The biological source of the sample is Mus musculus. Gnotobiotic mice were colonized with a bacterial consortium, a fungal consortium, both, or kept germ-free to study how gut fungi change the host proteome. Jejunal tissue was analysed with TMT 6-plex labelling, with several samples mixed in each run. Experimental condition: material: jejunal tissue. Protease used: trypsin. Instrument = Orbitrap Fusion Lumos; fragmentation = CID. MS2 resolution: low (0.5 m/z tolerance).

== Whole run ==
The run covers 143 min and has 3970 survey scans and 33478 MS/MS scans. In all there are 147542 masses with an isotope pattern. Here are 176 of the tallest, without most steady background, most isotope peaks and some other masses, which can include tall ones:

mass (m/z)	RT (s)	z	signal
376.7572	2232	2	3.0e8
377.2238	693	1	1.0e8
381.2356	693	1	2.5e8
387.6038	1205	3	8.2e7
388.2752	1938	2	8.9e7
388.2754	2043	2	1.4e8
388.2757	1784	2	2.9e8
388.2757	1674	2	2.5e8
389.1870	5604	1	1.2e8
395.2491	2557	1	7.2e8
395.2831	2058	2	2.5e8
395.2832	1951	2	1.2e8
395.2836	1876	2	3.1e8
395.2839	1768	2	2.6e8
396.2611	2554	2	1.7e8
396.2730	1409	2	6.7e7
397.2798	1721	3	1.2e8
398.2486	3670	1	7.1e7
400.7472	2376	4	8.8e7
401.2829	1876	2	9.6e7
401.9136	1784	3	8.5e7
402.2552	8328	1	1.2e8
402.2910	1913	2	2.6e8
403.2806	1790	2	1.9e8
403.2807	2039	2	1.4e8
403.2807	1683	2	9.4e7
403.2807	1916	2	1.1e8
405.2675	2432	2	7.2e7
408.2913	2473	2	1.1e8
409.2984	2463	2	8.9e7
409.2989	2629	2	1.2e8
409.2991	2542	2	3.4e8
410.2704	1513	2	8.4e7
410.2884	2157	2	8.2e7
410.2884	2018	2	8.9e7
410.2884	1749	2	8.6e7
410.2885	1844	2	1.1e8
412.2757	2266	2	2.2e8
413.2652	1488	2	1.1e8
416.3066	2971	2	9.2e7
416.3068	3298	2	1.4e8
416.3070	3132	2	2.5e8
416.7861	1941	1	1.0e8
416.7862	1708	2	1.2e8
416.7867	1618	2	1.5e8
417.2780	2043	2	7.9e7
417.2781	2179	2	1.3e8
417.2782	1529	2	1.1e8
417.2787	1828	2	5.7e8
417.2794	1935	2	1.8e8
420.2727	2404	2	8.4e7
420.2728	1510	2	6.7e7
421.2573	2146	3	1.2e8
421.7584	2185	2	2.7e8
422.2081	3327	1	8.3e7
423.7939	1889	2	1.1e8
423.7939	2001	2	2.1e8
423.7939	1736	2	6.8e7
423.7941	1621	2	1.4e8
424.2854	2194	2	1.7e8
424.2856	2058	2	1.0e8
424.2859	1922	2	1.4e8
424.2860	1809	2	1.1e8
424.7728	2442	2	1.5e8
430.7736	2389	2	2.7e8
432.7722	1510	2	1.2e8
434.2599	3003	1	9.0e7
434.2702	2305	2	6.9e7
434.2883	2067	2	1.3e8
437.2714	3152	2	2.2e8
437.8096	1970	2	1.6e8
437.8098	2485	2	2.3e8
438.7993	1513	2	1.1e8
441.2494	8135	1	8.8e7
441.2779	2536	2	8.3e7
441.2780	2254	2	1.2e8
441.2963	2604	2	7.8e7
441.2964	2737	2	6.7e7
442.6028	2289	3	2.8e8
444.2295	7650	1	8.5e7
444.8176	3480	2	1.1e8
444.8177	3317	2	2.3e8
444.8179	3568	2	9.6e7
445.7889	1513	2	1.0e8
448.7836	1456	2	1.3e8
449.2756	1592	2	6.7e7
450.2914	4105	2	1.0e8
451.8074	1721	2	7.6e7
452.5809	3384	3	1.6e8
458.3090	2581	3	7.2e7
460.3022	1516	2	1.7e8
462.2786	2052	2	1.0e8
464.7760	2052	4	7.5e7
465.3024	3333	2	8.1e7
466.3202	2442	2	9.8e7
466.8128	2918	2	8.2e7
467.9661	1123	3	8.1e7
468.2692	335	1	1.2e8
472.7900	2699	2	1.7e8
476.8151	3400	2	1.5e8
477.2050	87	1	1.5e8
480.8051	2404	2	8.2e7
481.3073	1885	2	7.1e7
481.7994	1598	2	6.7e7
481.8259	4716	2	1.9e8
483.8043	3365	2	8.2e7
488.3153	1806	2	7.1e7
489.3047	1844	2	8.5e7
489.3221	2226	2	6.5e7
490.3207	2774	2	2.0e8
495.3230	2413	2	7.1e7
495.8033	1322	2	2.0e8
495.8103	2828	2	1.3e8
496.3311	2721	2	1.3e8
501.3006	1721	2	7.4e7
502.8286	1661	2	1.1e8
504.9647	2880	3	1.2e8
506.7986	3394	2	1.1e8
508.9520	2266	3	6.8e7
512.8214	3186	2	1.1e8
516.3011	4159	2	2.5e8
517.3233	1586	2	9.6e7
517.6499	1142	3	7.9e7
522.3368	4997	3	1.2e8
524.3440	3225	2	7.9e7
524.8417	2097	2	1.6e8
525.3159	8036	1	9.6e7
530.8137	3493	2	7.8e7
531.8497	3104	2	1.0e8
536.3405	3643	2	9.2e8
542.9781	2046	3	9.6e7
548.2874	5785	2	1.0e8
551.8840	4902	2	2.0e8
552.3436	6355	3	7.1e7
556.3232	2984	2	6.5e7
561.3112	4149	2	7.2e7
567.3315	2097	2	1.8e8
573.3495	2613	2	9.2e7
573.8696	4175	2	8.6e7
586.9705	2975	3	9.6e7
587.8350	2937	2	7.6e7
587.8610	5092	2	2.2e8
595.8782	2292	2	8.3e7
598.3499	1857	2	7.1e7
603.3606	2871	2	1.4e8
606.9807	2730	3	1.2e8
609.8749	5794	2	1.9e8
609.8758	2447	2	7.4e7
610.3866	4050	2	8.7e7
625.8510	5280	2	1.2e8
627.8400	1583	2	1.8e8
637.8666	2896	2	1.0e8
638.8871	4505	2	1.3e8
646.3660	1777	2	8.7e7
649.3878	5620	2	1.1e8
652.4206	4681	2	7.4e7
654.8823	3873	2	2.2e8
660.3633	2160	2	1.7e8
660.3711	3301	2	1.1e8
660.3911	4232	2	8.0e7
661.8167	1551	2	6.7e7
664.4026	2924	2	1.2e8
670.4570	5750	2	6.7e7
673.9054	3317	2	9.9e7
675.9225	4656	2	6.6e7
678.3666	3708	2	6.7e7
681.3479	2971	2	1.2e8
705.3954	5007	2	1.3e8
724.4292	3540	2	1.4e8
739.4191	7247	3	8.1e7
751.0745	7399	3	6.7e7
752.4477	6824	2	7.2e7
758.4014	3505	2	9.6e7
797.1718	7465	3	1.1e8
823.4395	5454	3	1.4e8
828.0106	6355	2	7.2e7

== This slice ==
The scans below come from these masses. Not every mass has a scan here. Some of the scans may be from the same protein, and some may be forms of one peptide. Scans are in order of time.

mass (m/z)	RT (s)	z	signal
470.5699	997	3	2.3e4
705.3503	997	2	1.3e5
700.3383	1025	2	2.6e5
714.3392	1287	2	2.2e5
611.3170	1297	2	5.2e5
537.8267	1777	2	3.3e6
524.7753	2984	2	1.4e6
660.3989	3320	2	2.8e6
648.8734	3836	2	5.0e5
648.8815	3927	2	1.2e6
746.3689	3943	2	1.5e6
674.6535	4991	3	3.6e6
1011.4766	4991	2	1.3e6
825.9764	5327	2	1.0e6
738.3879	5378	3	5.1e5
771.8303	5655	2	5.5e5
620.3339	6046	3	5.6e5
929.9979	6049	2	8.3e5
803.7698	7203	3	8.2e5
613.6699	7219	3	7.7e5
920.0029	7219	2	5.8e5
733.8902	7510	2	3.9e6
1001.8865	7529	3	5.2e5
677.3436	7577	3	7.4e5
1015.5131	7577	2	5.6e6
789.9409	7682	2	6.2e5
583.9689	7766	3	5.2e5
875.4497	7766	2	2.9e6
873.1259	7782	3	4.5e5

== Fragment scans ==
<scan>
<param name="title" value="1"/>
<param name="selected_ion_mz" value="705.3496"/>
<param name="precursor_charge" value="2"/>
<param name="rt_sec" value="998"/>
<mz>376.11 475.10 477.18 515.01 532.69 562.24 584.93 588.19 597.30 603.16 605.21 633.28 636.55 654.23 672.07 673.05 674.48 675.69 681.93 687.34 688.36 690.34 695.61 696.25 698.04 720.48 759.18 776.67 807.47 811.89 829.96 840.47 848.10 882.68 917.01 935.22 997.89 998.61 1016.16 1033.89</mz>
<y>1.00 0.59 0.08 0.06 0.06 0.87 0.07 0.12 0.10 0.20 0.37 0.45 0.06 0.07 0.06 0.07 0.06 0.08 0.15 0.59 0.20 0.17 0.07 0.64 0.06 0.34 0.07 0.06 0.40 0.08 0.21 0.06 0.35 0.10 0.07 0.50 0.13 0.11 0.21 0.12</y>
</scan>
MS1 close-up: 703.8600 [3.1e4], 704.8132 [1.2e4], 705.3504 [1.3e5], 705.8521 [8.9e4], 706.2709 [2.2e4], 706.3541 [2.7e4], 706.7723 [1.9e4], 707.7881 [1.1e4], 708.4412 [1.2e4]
Best candidate: SEEEQSSASVK[TMT6plex]
ID confidence: very strong
Fragment annotation: y1+ = 376.11; b4+ or y2+ = 475.10; y8++ = 532.69; y3+ = 562.24; b5-H2O+ = 584.93; y9-H2O++ = 588.19; y9++ = 597.30; b5+ = 603.16; y4+ = 633.28; b6-H2O+ = 672.07; b6-NH3+ = 673.05; b6+ = 690.34; prec-H2O++ = 696.25; y5+ = 720.48; b7-H2O+ = 759.18; y6+ = 807.47; b8+ = 848.10; b9+ or y7+ = 935.22; b10-H2O+ = 1016.16

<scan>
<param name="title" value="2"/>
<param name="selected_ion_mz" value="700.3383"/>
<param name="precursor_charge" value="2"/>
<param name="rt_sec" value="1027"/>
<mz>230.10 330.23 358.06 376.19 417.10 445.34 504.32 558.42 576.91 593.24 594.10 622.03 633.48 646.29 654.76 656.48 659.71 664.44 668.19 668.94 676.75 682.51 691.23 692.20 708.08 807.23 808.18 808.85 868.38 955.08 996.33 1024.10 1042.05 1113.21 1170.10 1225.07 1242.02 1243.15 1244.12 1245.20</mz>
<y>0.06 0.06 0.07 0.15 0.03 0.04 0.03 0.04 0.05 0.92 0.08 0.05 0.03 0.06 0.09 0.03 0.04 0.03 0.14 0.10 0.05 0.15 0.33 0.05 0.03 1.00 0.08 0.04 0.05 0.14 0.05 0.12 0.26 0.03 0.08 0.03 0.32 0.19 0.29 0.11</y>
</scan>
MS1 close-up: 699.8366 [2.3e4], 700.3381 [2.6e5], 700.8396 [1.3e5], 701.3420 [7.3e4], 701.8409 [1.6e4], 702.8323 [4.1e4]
Best candidate: [TMT6plex]-GASSC[Carbamidomethyl]DGC[Carbamidomethyl]K[TMT6plex]
ID confidence: very strong
Fragment annotation: a2+ = 330.23; y1+ = 376.19; a3+ = 417.10; b3+ = 445.34; y3+ = 593.24; y3+ iso1 = 594.10; prec-H2O++ = 691.23; y4+ = 708.08; b6+ = 807.23; b6+ iso1 = 808.18; y5+ = 868.38; y6+ = 955.08; a8+ = 996.33; b8+ = 1024.10; y7+ = 1042.05; y8+ = 1113.21

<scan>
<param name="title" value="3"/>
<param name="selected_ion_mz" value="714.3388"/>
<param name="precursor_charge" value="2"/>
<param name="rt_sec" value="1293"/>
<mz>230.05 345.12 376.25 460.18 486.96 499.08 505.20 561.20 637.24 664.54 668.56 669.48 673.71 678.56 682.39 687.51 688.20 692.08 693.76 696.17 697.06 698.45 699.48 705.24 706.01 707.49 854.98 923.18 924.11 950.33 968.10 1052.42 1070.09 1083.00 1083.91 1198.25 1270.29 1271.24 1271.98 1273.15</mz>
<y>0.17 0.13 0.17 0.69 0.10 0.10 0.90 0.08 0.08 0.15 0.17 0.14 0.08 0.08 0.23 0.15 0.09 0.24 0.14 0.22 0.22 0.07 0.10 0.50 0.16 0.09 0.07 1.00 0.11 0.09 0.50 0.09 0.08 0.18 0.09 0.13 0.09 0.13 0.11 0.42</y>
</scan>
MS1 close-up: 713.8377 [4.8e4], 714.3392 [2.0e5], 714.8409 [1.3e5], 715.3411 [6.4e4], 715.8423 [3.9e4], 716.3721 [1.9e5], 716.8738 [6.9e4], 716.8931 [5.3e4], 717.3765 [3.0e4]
Best candidate: [TMT6plex]-DDTC[Carbamidomethyl]SDEK[TMT6plex]
ID confidence: very strong
Fragment annotation: b1+ = 345.12; y1+ = 376.25; b2+ = 460.18; y2+ = 505.20; b3+ = 561.20; prec-H2O++ = 705.24; y4+ = 707.49; b6+ = 923.18; b6+ iso1 = 924.11; y6-H2O+ = 950.33; y6+ = 968.10; b7+ = 1052.42

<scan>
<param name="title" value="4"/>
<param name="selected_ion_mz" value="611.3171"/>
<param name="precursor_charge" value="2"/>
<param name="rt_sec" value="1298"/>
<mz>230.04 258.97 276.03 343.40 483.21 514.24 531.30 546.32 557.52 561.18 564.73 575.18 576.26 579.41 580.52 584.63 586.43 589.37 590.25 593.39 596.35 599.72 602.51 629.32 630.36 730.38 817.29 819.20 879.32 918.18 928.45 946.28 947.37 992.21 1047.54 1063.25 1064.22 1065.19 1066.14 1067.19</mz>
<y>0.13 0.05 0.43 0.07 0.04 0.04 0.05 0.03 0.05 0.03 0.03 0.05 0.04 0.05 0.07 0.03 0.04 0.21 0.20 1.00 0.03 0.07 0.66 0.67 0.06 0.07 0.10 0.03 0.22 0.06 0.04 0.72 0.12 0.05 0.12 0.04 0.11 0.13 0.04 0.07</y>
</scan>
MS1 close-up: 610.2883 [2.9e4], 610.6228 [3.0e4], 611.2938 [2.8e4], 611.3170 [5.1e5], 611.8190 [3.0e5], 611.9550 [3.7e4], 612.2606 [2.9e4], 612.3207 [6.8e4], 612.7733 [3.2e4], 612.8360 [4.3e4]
Best candidate: [TMT6plex]-IGNDTSETR
ID confidence: very strong
Fragment annotation: y2-NH3+ = 258.97; y2+ = 276.03; b1+ = 343.40; b3+ = 514.24; y5-H2O+ = 575.18; y5+ = 593.39; prec-H2O++ = 602.51; b4+ = 629.32; b4+ iso1 = 630.36; b5+ = 730.38; b6+ = 817.29; y8+ = 879.32; b7-H2O+ = 928.45; b7+ = 946.28; b7+ iso1 = 947.37; b8+ = 1047.54

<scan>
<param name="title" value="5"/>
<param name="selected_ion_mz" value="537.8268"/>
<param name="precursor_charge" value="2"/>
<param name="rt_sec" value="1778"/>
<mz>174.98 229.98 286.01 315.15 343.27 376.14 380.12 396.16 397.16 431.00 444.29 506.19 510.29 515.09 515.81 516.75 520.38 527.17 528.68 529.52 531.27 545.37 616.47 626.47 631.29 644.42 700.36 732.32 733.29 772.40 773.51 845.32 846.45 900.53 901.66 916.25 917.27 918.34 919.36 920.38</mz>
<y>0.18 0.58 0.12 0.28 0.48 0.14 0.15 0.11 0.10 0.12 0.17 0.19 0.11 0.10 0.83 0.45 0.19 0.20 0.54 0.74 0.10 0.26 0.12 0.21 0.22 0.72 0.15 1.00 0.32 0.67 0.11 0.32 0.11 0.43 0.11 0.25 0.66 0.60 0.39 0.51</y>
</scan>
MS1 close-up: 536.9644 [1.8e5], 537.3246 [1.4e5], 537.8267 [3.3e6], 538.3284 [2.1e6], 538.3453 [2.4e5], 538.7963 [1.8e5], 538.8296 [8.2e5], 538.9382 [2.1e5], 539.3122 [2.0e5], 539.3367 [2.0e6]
Best candidate: [TMT6plex]-ITTVQQR
ID confidence: very strong
Fragment annotation: y1+ = 174.98; a1+ = 315.15; b1+ = 343.27; b2+ = 444.29; prec-H2O++ = 528.68; b3+ = 545.37; b4-H2O+ = 626.47; y5+ = 631.29; b4+ = 644.42; y6+ = 732.32; y6+ iso1 = 733.29; b5+ = 772.40; b5+ iso1 = 773.51; b6+ = 900.53; b6+ iso1 = 901.66

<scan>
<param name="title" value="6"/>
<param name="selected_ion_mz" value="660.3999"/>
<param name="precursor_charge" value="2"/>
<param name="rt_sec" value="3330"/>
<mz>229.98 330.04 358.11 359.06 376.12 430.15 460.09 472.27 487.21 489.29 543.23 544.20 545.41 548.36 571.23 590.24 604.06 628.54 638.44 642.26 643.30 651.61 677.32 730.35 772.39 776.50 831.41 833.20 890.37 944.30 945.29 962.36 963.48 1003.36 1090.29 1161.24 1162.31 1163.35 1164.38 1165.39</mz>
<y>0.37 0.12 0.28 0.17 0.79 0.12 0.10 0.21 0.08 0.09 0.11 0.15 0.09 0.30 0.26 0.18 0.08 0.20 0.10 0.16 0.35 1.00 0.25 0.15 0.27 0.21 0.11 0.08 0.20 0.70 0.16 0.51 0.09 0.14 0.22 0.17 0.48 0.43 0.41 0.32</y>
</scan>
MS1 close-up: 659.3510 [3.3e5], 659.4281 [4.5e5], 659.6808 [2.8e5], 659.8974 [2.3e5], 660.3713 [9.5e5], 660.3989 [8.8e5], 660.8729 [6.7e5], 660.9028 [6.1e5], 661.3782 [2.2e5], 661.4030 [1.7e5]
Best candidate: [TMT6plex]-SLGNETLK[TMT6plex]
ID confidence: very strong
Fragment annotation: y1-H2O+ = 358.11; y1+ = 376.12; b2+ = 430.15; y2-NH3+ = 472.27; b3+ = 487.21; y2+ = 489.29; y3+ = 590.24; prec-H2O++ = 651.61; b5+ = 730.35; b6+ = 831.41; y5+ = 833.20; y6+ = 890.37; b7+ = 944.30; b7+ iso1 = 945.29; y7+ = 1003.36

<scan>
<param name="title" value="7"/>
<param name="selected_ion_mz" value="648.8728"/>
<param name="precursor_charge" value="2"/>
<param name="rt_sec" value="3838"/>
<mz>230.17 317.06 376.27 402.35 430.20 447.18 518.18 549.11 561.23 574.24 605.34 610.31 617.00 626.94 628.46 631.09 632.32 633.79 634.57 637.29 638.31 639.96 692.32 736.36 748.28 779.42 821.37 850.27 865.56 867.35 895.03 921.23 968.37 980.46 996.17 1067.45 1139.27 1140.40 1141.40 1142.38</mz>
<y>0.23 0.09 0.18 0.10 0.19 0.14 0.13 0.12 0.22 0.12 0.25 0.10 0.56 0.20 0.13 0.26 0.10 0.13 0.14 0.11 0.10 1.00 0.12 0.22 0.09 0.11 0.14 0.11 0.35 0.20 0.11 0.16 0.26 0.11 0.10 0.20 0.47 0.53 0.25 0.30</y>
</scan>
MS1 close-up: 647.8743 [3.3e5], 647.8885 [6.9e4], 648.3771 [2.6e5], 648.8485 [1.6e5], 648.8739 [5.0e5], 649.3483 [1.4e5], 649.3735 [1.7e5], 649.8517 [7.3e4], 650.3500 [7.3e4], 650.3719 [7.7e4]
Best candidate: [TMT6plex]-SIMMSAAK[TMT6plex]
ID confidence: very strong
Fragment annotation: b1+ = 317.06; y1+ = 376.27; a2+ = 402.35; b2+ = 430.20; y2+ = 447.18; y3+ = 518.18; b3+ = 561.23; y4+ = 605.34; prec-H2O++ = 639.96; b4+ = 692.32; y5+ = 736.36; b5+ = 779.42; b6+ = 850.27; y6+ = 867.35; y7+ = 980.46

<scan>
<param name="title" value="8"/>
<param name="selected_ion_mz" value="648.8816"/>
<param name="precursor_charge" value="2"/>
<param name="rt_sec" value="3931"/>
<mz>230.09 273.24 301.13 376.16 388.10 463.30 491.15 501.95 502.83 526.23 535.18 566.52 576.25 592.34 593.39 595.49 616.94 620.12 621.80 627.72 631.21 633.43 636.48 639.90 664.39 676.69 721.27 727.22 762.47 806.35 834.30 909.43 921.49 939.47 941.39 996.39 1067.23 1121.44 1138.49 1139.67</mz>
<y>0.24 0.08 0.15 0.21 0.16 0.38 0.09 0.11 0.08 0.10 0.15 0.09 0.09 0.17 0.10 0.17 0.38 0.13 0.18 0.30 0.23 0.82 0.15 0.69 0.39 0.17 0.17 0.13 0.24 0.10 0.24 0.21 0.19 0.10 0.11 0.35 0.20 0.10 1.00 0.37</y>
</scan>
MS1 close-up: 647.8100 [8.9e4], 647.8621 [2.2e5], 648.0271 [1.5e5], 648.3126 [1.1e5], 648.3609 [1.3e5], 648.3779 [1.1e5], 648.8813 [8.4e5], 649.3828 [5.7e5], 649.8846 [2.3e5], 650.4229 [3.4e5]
Best candidate: [TMT6plex]-ASFEGISK[TMT6plex]
ID confidence: very strong
Fragment annotation: a1+ = 273.24; b1+ = 301.13; y1+ = 376.16; b2+ = 388.10; y2+ = 463.30; b3+ = 535.18; y3+ = 576.25; y4+ = 633.43; prec-H2O++ = 639.90; b4+ = 664.39; b5+ = 721.27; y5+ = 762.47; a6+ = 806.35; b6+ = 834.30; y6+ = 909.43; b7+ = 921.49; y7+ = 996.39

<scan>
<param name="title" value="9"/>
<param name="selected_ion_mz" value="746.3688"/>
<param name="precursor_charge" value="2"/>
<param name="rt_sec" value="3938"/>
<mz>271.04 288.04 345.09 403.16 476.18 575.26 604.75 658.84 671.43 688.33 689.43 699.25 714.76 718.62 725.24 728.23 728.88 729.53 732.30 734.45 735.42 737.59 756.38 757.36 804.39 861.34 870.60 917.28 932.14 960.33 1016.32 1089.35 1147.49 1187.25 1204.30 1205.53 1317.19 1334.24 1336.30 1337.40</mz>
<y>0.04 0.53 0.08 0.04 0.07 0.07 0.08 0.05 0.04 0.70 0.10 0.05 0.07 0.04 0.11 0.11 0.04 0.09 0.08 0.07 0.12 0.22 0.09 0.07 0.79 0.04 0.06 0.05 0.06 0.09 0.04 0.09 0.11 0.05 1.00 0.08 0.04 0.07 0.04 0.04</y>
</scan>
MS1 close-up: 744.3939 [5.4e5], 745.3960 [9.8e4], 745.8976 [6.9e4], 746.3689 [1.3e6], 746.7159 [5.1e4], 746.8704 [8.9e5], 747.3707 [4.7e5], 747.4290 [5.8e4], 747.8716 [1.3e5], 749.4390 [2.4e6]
Best candidate: [TMT6plex]-DMVNDGVEDLR
ID confidence: very strong
Fragment annotation: y2-NH3+ = 271.04; y2+ = 288.04; b1+ = 345.09; y3+ = 403.16; b2+ = 476.18; b3+ = 575.26; y6+ = 688.33; prec-H2O++ = 737.59; b5+ = 804.39; b6+ = 861.34; y8+ = 917.28; b7+ = 960.33; y9+ = 1016.32; b8+ = 1089.35; y10+ = 1147.49; b9+ = 1204.30

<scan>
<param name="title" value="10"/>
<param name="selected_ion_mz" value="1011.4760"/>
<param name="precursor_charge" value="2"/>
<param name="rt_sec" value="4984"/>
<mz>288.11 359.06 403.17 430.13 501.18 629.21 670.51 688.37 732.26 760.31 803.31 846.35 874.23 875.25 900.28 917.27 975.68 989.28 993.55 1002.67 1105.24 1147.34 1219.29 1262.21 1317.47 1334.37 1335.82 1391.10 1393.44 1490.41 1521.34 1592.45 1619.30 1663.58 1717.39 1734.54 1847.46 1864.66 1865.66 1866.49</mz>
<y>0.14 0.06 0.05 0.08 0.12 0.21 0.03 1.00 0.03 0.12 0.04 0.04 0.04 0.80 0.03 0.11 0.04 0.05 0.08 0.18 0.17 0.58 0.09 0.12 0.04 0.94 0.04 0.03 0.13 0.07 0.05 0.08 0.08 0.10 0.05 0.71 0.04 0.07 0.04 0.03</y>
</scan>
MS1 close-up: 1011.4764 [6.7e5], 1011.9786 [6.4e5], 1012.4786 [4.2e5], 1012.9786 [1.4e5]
Against scan 9, this peptide measures about 530.21 Da heavier. Recurring here: scan 9's y2+, y3+, y6+, y8+ and y10+. Moved by the same mass: that scan's b1+ to 875.25 (b6+ here), b3+ to 1105.24 (b8+ here), b5+ to 1334.37 (b10+ here), b7+ to 1490.41 (b12+ here), b9+ to 1734.54 (b14+ here).
Best candidate: [TMT6plex]-EAAQMDMVNDGVEDLR
ID confidence: very strong
Fragment annotation: y2+ = 288.11; b1+ = 359.06; y3+ = 403.17; b2+ = 430.13; b3+ = 501.18; b4+ = 629.21; y6+ = 688.37; a5+ = 732.26; b5+ = 760.31; y7+ = 803.31; b6+ = 875.25; y8-NH3+ = 900.28; y8+ = 917.27; b7-NH3+ = 989.28; b8+ = 1105.24; y10+ = 1147.34; b9+ = 1219.29; y11+ = 1262.21; b10-NH3+ = 1317.47; b10+ = 1334.37; y12+ = 1393.44; b12+ = 1490.41; y13+ = 1521.34; y14+ = 1592.45; y15+ = 1663.58; b14-NH3+ = 1717.39; b14+ = 1734.54; b15+ = 1847.46

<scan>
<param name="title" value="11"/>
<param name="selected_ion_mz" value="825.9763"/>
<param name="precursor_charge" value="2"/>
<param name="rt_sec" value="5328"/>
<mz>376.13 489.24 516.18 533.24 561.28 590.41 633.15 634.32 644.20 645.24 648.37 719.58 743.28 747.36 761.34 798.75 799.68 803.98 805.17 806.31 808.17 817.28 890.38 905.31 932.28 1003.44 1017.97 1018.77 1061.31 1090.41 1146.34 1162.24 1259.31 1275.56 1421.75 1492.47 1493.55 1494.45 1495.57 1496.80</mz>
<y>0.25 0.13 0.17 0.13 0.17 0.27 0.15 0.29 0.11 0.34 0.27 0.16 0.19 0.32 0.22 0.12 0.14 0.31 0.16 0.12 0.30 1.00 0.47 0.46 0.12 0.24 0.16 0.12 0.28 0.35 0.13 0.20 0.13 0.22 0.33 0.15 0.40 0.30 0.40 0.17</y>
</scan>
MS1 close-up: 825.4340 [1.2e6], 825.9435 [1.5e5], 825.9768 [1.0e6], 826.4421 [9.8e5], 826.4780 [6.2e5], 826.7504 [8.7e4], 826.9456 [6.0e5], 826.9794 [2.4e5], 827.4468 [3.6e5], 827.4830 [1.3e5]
Compared with scan 6, the neutral mass is about 331.15 Da heavier. The peaks in common include that scan's y1+, y2+, y3+, y6+ and y7+. Moved by the same mass: scan 6's b2+ to 761.34 (b5+ here), b5+ to 1061.31 (b8+ here), b6+ to 1162.24 (b9+ here), b7+ to 1275.56 (b10+ here).
Best candidate: [TMT6plex]-PSFSLGNETLK[TMT6plex]
ID confidence: very strong
Fragment annotation: y1+ = 376.13; y2+ = 489.24; a3+ = 533.24; b3+ = 561.28; y3+ = 590.41; b4+ = 648.37; b5-H2O+ = 743.28; b5+ = 761.34; prec-H2O++ = 817.28; y6+ = 890.38; b7+ = 932.28; y7+ = 1003.44; b8+ = 1061.31; y8+ = 1090.41; b9+ = 1162.24; b10+ = 1275.56

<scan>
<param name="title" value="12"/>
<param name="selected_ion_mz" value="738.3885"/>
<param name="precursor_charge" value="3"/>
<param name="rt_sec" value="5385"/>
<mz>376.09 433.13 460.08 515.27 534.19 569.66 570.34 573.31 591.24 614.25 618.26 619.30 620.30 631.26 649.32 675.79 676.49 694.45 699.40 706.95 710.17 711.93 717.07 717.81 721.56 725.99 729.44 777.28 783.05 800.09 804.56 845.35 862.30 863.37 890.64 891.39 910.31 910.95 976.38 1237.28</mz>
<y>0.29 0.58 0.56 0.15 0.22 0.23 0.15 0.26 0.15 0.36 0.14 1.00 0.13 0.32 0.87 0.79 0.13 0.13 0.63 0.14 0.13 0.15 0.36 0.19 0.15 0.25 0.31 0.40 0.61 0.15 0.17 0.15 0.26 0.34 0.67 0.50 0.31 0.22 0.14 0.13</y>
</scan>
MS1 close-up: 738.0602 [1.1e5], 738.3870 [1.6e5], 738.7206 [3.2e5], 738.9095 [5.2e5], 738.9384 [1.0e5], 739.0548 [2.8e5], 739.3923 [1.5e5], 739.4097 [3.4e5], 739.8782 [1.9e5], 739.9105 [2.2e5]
Best candidate: [TMT6plex]-GVVESGC[Carbamidomethyl]YGVIDVDTGK[TMT6plex]
ID confidence: strong
Fragment annotation: y1+ = 376.09; y2+ = 433.13; y3+ = 534.19; b9++ = 569.66; b4+ = 614.25; b10++ = 619.30; y4-H2O+ = 631.26; y4+ = 649.32; b11++ = 675.79; b13++ = 783.05; y13++ = 800.09; y6-H2O+ = 845.35; y6+ = 863.37; b15++ = 890.64; b16-H2O++ = 910.31; y7+ = 976.38

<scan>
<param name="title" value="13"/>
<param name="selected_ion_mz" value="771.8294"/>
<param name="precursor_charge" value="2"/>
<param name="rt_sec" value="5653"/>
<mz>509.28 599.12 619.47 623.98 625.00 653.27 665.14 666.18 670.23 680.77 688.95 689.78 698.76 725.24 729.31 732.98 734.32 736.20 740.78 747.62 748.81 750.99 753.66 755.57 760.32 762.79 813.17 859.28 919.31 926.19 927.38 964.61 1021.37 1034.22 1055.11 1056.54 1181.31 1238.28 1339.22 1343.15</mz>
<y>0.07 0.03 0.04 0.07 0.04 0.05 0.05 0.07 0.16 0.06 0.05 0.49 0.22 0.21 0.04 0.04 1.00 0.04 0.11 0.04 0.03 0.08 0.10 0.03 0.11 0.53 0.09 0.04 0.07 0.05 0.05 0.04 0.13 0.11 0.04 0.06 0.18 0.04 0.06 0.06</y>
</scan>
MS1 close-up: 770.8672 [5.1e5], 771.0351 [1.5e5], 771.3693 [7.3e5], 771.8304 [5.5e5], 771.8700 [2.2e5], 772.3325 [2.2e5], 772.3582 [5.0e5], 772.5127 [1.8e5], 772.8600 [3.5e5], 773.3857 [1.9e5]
Best candidate: [TMT6plex]-GEDDSWDFGTGAG
ID confidence: very strong
Fragment annotation: y7+ = 623.98; b5+ = 732.98; prec-H2O++ = 762.79; b6+ = 919.31; b7+ = 1034.22; b8+ = 1181.31; b10+ = 1339.22

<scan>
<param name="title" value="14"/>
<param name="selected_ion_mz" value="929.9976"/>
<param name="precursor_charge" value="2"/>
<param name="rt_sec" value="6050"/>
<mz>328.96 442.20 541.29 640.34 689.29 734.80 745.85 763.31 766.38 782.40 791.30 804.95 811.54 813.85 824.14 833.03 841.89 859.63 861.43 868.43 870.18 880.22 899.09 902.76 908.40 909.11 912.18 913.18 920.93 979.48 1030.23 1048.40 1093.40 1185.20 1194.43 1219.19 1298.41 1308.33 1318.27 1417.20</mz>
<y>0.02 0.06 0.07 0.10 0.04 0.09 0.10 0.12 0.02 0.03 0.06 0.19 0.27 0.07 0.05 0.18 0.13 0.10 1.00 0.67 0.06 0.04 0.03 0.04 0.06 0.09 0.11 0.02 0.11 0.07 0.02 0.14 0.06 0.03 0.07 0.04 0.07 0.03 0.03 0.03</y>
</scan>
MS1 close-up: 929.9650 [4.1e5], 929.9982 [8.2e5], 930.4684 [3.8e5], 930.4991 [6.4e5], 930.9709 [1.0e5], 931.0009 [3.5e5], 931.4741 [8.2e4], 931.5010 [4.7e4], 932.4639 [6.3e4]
Best candidate: [TMT6plex]-VIVVGNPANTNC[Carbamidomethyl]LTAS
ID confidence: very strong
Fragment annotation: b2+ = 442.20; b3+ = 541.29; b4+ = 640.34; y7+ = 766.38; b6+ = 811.54; y8+ = 880.22; b7+ = 908.40; prec-H2O++ = 920.93; b8+ = 979.48; y10+ = 1048.40; b9+ = 1093.40

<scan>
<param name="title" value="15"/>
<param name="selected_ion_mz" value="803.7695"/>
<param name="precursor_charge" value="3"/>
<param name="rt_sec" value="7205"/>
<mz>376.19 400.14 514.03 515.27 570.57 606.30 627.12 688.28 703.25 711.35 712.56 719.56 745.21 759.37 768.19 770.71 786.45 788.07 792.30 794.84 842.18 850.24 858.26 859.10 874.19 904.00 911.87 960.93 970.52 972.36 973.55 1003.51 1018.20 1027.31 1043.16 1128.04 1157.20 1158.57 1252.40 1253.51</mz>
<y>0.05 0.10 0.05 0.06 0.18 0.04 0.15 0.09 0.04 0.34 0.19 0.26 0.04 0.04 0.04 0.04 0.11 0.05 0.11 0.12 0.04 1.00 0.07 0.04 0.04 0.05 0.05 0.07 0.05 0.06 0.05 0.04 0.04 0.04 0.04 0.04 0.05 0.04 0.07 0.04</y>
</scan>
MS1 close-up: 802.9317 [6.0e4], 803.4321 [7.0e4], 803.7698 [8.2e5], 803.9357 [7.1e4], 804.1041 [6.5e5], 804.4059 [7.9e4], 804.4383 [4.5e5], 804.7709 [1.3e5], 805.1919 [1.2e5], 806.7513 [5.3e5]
Best candidate: [TMT6plex]-VTEELPQLINANFPVDPQR
ID confidence: strong
Fragment annotation: y3+ = 400.14; y4+ = 515.27; b4+ = 688.28; y6+ = 711.35; b11++ = 719.56; b13++ = 850.24; y7+ = 858.26; y7+ iso1 = 859.10; y8+ = 972.36

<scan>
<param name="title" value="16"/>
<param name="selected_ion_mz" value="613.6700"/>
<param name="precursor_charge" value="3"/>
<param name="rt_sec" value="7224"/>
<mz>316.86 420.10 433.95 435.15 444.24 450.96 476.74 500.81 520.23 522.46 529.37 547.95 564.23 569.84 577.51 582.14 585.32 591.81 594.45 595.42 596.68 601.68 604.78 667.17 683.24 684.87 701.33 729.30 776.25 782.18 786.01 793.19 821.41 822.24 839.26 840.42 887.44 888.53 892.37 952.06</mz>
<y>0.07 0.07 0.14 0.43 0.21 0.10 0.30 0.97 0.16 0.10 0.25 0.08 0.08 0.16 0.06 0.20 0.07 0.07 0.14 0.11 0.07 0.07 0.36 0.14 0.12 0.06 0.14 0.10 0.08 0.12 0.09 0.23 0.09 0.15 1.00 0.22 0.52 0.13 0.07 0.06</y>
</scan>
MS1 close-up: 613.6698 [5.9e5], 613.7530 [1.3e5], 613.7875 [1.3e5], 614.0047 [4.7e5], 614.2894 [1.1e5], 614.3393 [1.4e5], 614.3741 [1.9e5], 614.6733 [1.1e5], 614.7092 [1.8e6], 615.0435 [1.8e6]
Best candidate: [TMT6plex]-GLTLSWIGDGNNILH
ID confidence: strong
Fragment annotation: y8++ = 420.10; y9++ = 476.74; b7++ = 500.81; b8-H2O++ = 520.23; b8++ = 529.37; y10++ = 569.84; y6+ = 667.17; b5-H2O+ = 683.24; b5+ = 701.33; b12++ = 729.30; y7+ = 782.18; b13++ = 786.01; y8-NH3+ = 822.24; y8+ = 839.26; y8+ iso1 = 840.42; b6+ = 887.44; b6+ iso1 = 888.53

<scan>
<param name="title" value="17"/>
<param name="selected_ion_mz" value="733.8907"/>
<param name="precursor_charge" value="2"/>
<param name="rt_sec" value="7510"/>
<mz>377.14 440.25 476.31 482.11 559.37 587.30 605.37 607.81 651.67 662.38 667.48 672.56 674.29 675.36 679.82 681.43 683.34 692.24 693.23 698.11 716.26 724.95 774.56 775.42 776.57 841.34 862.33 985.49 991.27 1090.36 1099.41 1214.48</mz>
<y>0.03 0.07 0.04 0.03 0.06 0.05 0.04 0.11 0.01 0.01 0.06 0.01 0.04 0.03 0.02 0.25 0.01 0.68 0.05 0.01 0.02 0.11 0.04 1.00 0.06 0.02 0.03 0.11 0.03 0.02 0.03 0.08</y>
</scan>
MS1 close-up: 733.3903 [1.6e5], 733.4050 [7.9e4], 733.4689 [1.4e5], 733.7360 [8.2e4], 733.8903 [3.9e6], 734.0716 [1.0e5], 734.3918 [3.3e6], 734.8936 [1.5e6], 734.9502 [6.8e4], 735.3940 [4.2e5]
Best candidate: [TMT6plex]-FVEGLPINDFS
ID confidence: very strong
Fragment annotation: b1+ = 377.14; b2+ = 476.31; y4+ = 482.11; b3-H2O+ = 587.30; b3+ = 605.37; b4+ = 662.38; y6-H2O+ = 674.29; y6+ = 692.24; y6+ iso1 = 693.23; prec-H2O++ = 724.95; b5+ = 775.42; b5+ iso1 = 776.57; y8+ = 862.33; b7+ = 985.49; y9+ = 991.27; b8+ = 1099.41; b9+ = 1214.48

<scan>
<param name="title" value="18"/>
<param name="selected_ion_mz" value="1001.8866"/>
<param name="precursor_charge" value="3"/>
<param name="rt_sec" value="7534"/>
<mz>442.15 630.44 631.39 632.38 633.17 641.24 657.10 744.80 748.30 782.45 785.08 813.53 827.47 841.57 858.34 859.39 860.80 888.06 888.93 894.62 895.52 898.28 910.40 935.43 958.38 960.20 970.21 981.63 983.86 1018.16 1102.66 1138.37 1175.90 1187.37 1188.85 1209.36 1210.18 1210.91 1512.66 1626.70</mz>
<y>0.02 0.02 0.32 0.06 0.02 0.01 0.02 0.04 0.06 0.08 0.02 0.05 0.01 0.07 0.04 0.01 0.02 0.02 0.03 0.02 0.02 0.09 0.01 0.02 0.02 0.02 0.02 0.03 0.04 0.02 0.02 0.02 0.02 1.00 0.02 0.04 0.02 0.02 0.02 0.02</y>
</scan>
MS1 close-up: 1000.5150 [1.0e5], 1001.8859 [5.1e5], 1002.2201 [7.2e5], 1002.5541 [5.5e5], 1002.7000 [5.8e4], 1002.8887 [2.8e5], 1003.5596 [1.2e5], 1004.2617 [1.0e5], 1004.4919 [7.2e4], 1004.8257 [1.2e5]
Best candidate: [TMT6plex]-LVNPEPGYNVSLLYDLENLPASK[TMT6plex]
ID confidence: strong
Fragment annotation: y4+ = 631.39; y4+ iso1 = 632.38; b5+ = 782.45; b13++ = 813.53; y6-NH3+ = 841.57; y6+ = 858.34; y6+ iso1 = 859.39; b19++ = 1187.37

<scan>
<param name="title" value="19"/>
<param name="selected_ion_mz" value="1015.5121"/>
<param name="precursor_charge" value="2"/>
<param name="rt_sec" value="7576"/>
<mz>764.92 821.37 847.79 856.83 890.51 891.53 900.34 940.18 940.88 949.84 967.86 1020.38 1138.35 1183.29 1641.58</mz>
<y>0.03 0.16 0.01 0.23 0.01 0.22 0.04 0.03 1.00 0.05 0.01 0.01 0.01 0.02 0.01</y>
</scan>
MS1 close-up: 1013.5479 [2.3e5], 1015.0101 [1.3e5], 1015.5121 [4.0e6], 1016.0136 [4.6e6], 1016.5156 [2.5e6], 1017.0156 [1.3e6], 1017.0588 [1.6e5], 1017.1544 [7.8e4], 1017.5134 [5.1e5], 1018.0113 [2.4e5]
Best candidate: [TMT6plex]-YAVDDVQYTDEIASVL
ID confidence: strong
Fragment annotation: b15++ = 949.84; b7+ = 1020.38; y10+ = 1138.35; b12+ = 1641.58

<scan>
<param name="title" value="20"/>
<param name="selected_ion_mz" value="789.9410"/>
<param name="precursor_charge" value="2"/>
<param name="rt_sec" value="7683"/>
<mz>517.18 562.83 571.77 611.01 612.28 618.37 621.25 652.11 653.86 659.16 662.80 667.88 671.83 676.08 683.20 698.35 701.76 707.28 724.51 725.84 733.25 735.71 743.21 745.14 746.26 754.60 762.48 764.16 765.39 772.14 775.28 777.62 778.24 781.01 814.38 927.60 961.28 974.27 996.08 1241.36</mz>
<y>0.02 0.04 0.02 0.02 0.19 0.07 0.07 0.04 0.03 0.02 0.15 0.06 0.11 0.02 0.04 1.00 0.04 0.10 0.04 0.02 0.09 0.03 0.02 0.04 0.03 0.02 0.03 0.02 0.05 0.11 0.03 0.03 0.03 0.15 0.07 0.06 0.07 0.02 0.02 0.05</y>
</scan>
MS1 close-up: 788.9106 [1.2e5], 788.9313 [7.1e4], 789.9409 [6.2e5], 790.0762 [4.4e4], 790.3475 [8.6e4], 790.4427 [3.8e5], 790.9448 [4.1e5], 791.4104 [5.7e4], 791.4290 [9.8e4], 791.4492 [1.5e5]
Best candidate: [TMT6plex]-GLSMPVLGGTVTAF
ID confidence: strong
Fragment annotation: b4+ = 618.37; y7+ = 652.11; b5-NH3+ = 698.35; y8+ = 765.39; prec-H2O++ = 781.01; b6+ = 814.38; b7+ = 927.60

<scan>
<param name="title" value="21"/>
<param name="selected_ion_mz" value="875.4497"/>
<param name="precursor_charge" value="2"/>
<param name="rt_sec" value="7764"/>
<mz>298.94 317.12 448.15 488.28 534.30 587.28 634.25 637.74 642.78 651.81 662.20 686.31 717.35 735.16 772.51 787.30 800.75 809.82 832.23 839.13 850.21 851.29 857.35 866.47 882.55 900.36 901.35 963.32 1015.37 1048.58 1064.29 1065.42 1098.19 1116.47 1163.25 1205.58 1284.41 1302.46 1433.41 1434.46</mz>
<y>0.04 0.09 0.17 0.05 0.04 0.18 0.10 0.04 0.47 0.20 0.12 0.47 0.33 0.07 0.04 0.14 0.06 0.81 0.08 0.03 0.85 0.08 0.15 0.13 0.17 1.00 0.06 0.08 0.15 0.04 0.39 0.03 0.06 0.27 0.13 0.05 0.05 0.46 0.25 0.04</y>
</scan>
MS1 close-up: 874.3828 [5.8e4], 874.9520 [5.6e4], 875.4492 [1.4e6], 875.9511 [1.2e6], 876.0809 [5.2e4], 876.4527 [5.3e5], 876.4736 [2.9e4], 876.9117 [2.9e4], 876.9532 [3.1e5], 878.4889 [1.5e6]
Best candidate: [TMT6plex]-EEVVTIDTWMQGL
ID confidence: very strong
Fragment annotation: y3-H2O+ = 298.94; y3+ = 317.12; y4+ = 448.15; b2+ = 488.28; b3+ = 587.28; y5+ = 634.25; b4+ = 686.31; y6+ = 735.16; b5+ = 787.30; y7-H2O+ = 832.23; y7+ = 850.21; y7+ iso1 = 851.29; prec-H2O++ = 866.47; b6-H2O+ = 882.55; b6+ = 900.36; b6+ iso1 = 901.35; y8+ = 963.32; b7+ = 1015.37; y9+ = 1064.29; y9+ iso1 = 1065.42; b8+ = 1116.47; y10+ = 1163.25; b9-H2O+ = 1284.41; b9+ = 1302.46; b10+ = 1433.41; b10+ iso1 = 1434.46

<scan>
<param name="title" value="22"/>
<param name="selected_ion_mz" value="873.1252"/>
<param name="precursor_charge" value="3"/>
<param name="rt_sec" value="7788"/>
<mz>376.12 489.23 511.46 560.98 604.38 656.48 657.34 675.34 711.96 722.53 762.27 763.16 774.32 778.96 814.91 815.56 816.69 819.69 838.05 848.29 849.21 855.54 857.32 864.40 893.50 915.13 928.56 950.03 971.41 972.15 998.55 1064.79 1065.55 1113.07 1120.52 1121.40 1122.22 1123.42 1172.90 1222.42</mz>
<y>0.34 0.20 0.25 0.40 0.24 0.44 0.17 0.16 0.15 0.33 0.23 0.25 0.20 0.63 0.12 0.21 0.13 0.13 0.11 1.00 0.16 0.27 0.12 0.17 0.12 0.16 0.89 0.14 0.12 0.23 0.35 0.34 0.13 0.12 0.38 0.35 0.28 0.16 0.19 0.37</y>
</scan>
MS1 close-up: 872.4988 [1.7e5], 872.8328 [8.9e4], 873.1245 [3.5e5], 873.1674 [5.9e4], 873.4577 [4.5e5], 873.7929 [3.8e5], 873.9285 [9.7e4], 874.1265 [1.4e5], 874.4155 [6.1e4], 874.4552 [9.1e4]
Best candidate: [TMT6plex]-N[Deamidated]FTGEEIQYMLWLSADLK[TMT6plex]
ID confidence: moderate
Fragment annotation: y1+ = 376.12; y2+ = 489.23; y3+ = 604.38; b9++ = 656.48; y4+ = 675.34; b10++ = 722.53; y5+ = 762.27; b11++ = 778.96; y12++ = 855.54; y6-H2O+ = 857.32; b13++ = 928.56; b14++ = 972.15; b15-H2O++ = 998.55; b16++ = 1064.79

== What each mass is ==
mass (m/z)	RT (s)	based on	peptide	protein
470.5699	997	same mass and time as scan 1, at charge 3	SEEEQSSASVK[TMT6plex]	Hnrnpc
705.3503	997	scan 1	SEEEQSSASVK[TMT6plex]	Hnrnpc
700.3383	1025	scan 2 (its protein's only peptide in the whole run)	[TMT6plex]-GASSC[Carbamidomethyl]DGC[Carbamidomethyl]K[TMT6plex]	Hnf4a (or a close relative) (rests on one peptide)
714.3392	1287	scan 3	[TMT6plex]-DDTC[Carbamidomethyl]SDEK[TMT6plex]	Vcp
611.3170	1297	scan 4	[TMT6plex]-IGNDTSETR	Tgm2
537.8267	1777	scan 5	[TMT6plex]-ITTVQQR	Mdh1
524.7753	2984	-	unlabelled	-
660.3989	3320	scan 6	[TMT6plex]-SLGNETLK[TMT6plex]	Pepd
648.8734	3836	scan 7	[TMT6plex]-SIMMSAAK[TMT6plex]	Otc
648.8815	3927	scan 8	[TMT6plex]-ASFEGISK[TMT6plex]	Pepd
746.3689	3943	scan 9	[TMT6plex]-DMVNDGVEDLR	Gstp1 (or a close relative)
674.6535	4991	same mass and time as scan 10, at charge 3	[TMT6plex]-EAAQMDMVNDGVEDLR	Gstp1
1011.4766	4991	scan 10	[TMT6plex]-EAAQMDMVNDGVEDLR	Gstp1
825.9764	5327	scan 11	[TMT6plex]-PSFSLGNETLK[TMT6plex]	Pepd
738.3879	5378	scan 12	[TMT6plex]-GVVESGC[Carbamidomethyl]YGVIDVDTGK[TMT6plex]	Pepd
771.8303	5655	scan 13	[TMT6plex]-GEDDSWDFGTGAG	Esd
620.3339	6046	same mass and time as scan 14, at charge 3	[TMT6plex]-VIVVGNPANTNC[Carbamidomethyl]LTAS	Mdh1
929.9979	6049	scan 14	[TMT6plex]-VIVVGNPANTNC[Carbamidomethyl]LTAS	Mdh1
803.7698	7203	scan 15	[TMT6plex]-VTEELPQLINANFPVDPQR	Esd
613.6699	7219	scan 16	[TMT6plex]-GLTLSWIGDGNNILH	Otc
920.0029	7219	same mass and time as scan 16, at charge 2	[TMT6plex]-GLTLSWIGDGNNILH	Otc
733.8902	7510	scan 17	[TMT6plex]-FVEGLPINDFS	Mdh1
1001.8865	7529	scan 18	[TMT6plex]-LVNPEPGYNVSLLYDLENLPASK[TMT6plex]	Arpc2
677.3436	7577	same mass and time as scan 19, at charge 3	[TMT6plex]-YAVDDVQYTDEIASVL	Pepd
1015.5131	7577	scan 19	[TMT6plex]-YAVDDVQYTDEIASVL	Pepd
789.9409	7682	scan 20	[TMT6plex]-GLSMPVLGGTVTAF	Bche
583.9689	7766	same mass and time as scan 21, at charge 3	[TMT6plex]-EEVVTIDTWMQGL	Gstp1 (or a close relative)
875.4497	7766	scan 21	[TMT6plex]-EEVVTIDTWMQGL	Gstp1 (or a close relative)
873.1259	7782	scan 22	[TMT6plex]-N[Deamidated]FTGEEIQYMLWLSADLK[TMT6plex] (uncertain)	Otc, if the peptide is right

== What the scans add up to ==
- Scans 5, 14 and 17: 3 peptides of Malate dehydrogenase, cytoplasmic (Mdh1, P14152). These scans cover residues 126-141, 224-230 and 299-309 of its 334 residues.
- Scans 6, 8, 11, 12 and 19: 5 peptides of Xaa-Pro dipeptidase (Pepd, Q11136). These scans cover residues 7-17, 76-92, 121-136 and 161-168 of its 493 residues.
- Scans 7 and 16: 2 peptides of Ornithine transcarbamylase, mitochondrial (Otc, P11725). These scans cover residues 188-210 of its 354 residues. Scan 22 may belong here too.
- Scans 9, 10 and 21: 3 peptides of Glutathione S-transferase P 1 (Gstp1, P19157). These scans cover residues 31-43 and 86-101 of its 210 residues. 2 of the peptides could also come from a close relative.
- Scans 13 and 15: 2 peptides of S-formylglutathione hydrolase (Esd, Q9R0P3). These scans cover residues 92-104 and 124-142 of its 282 residues.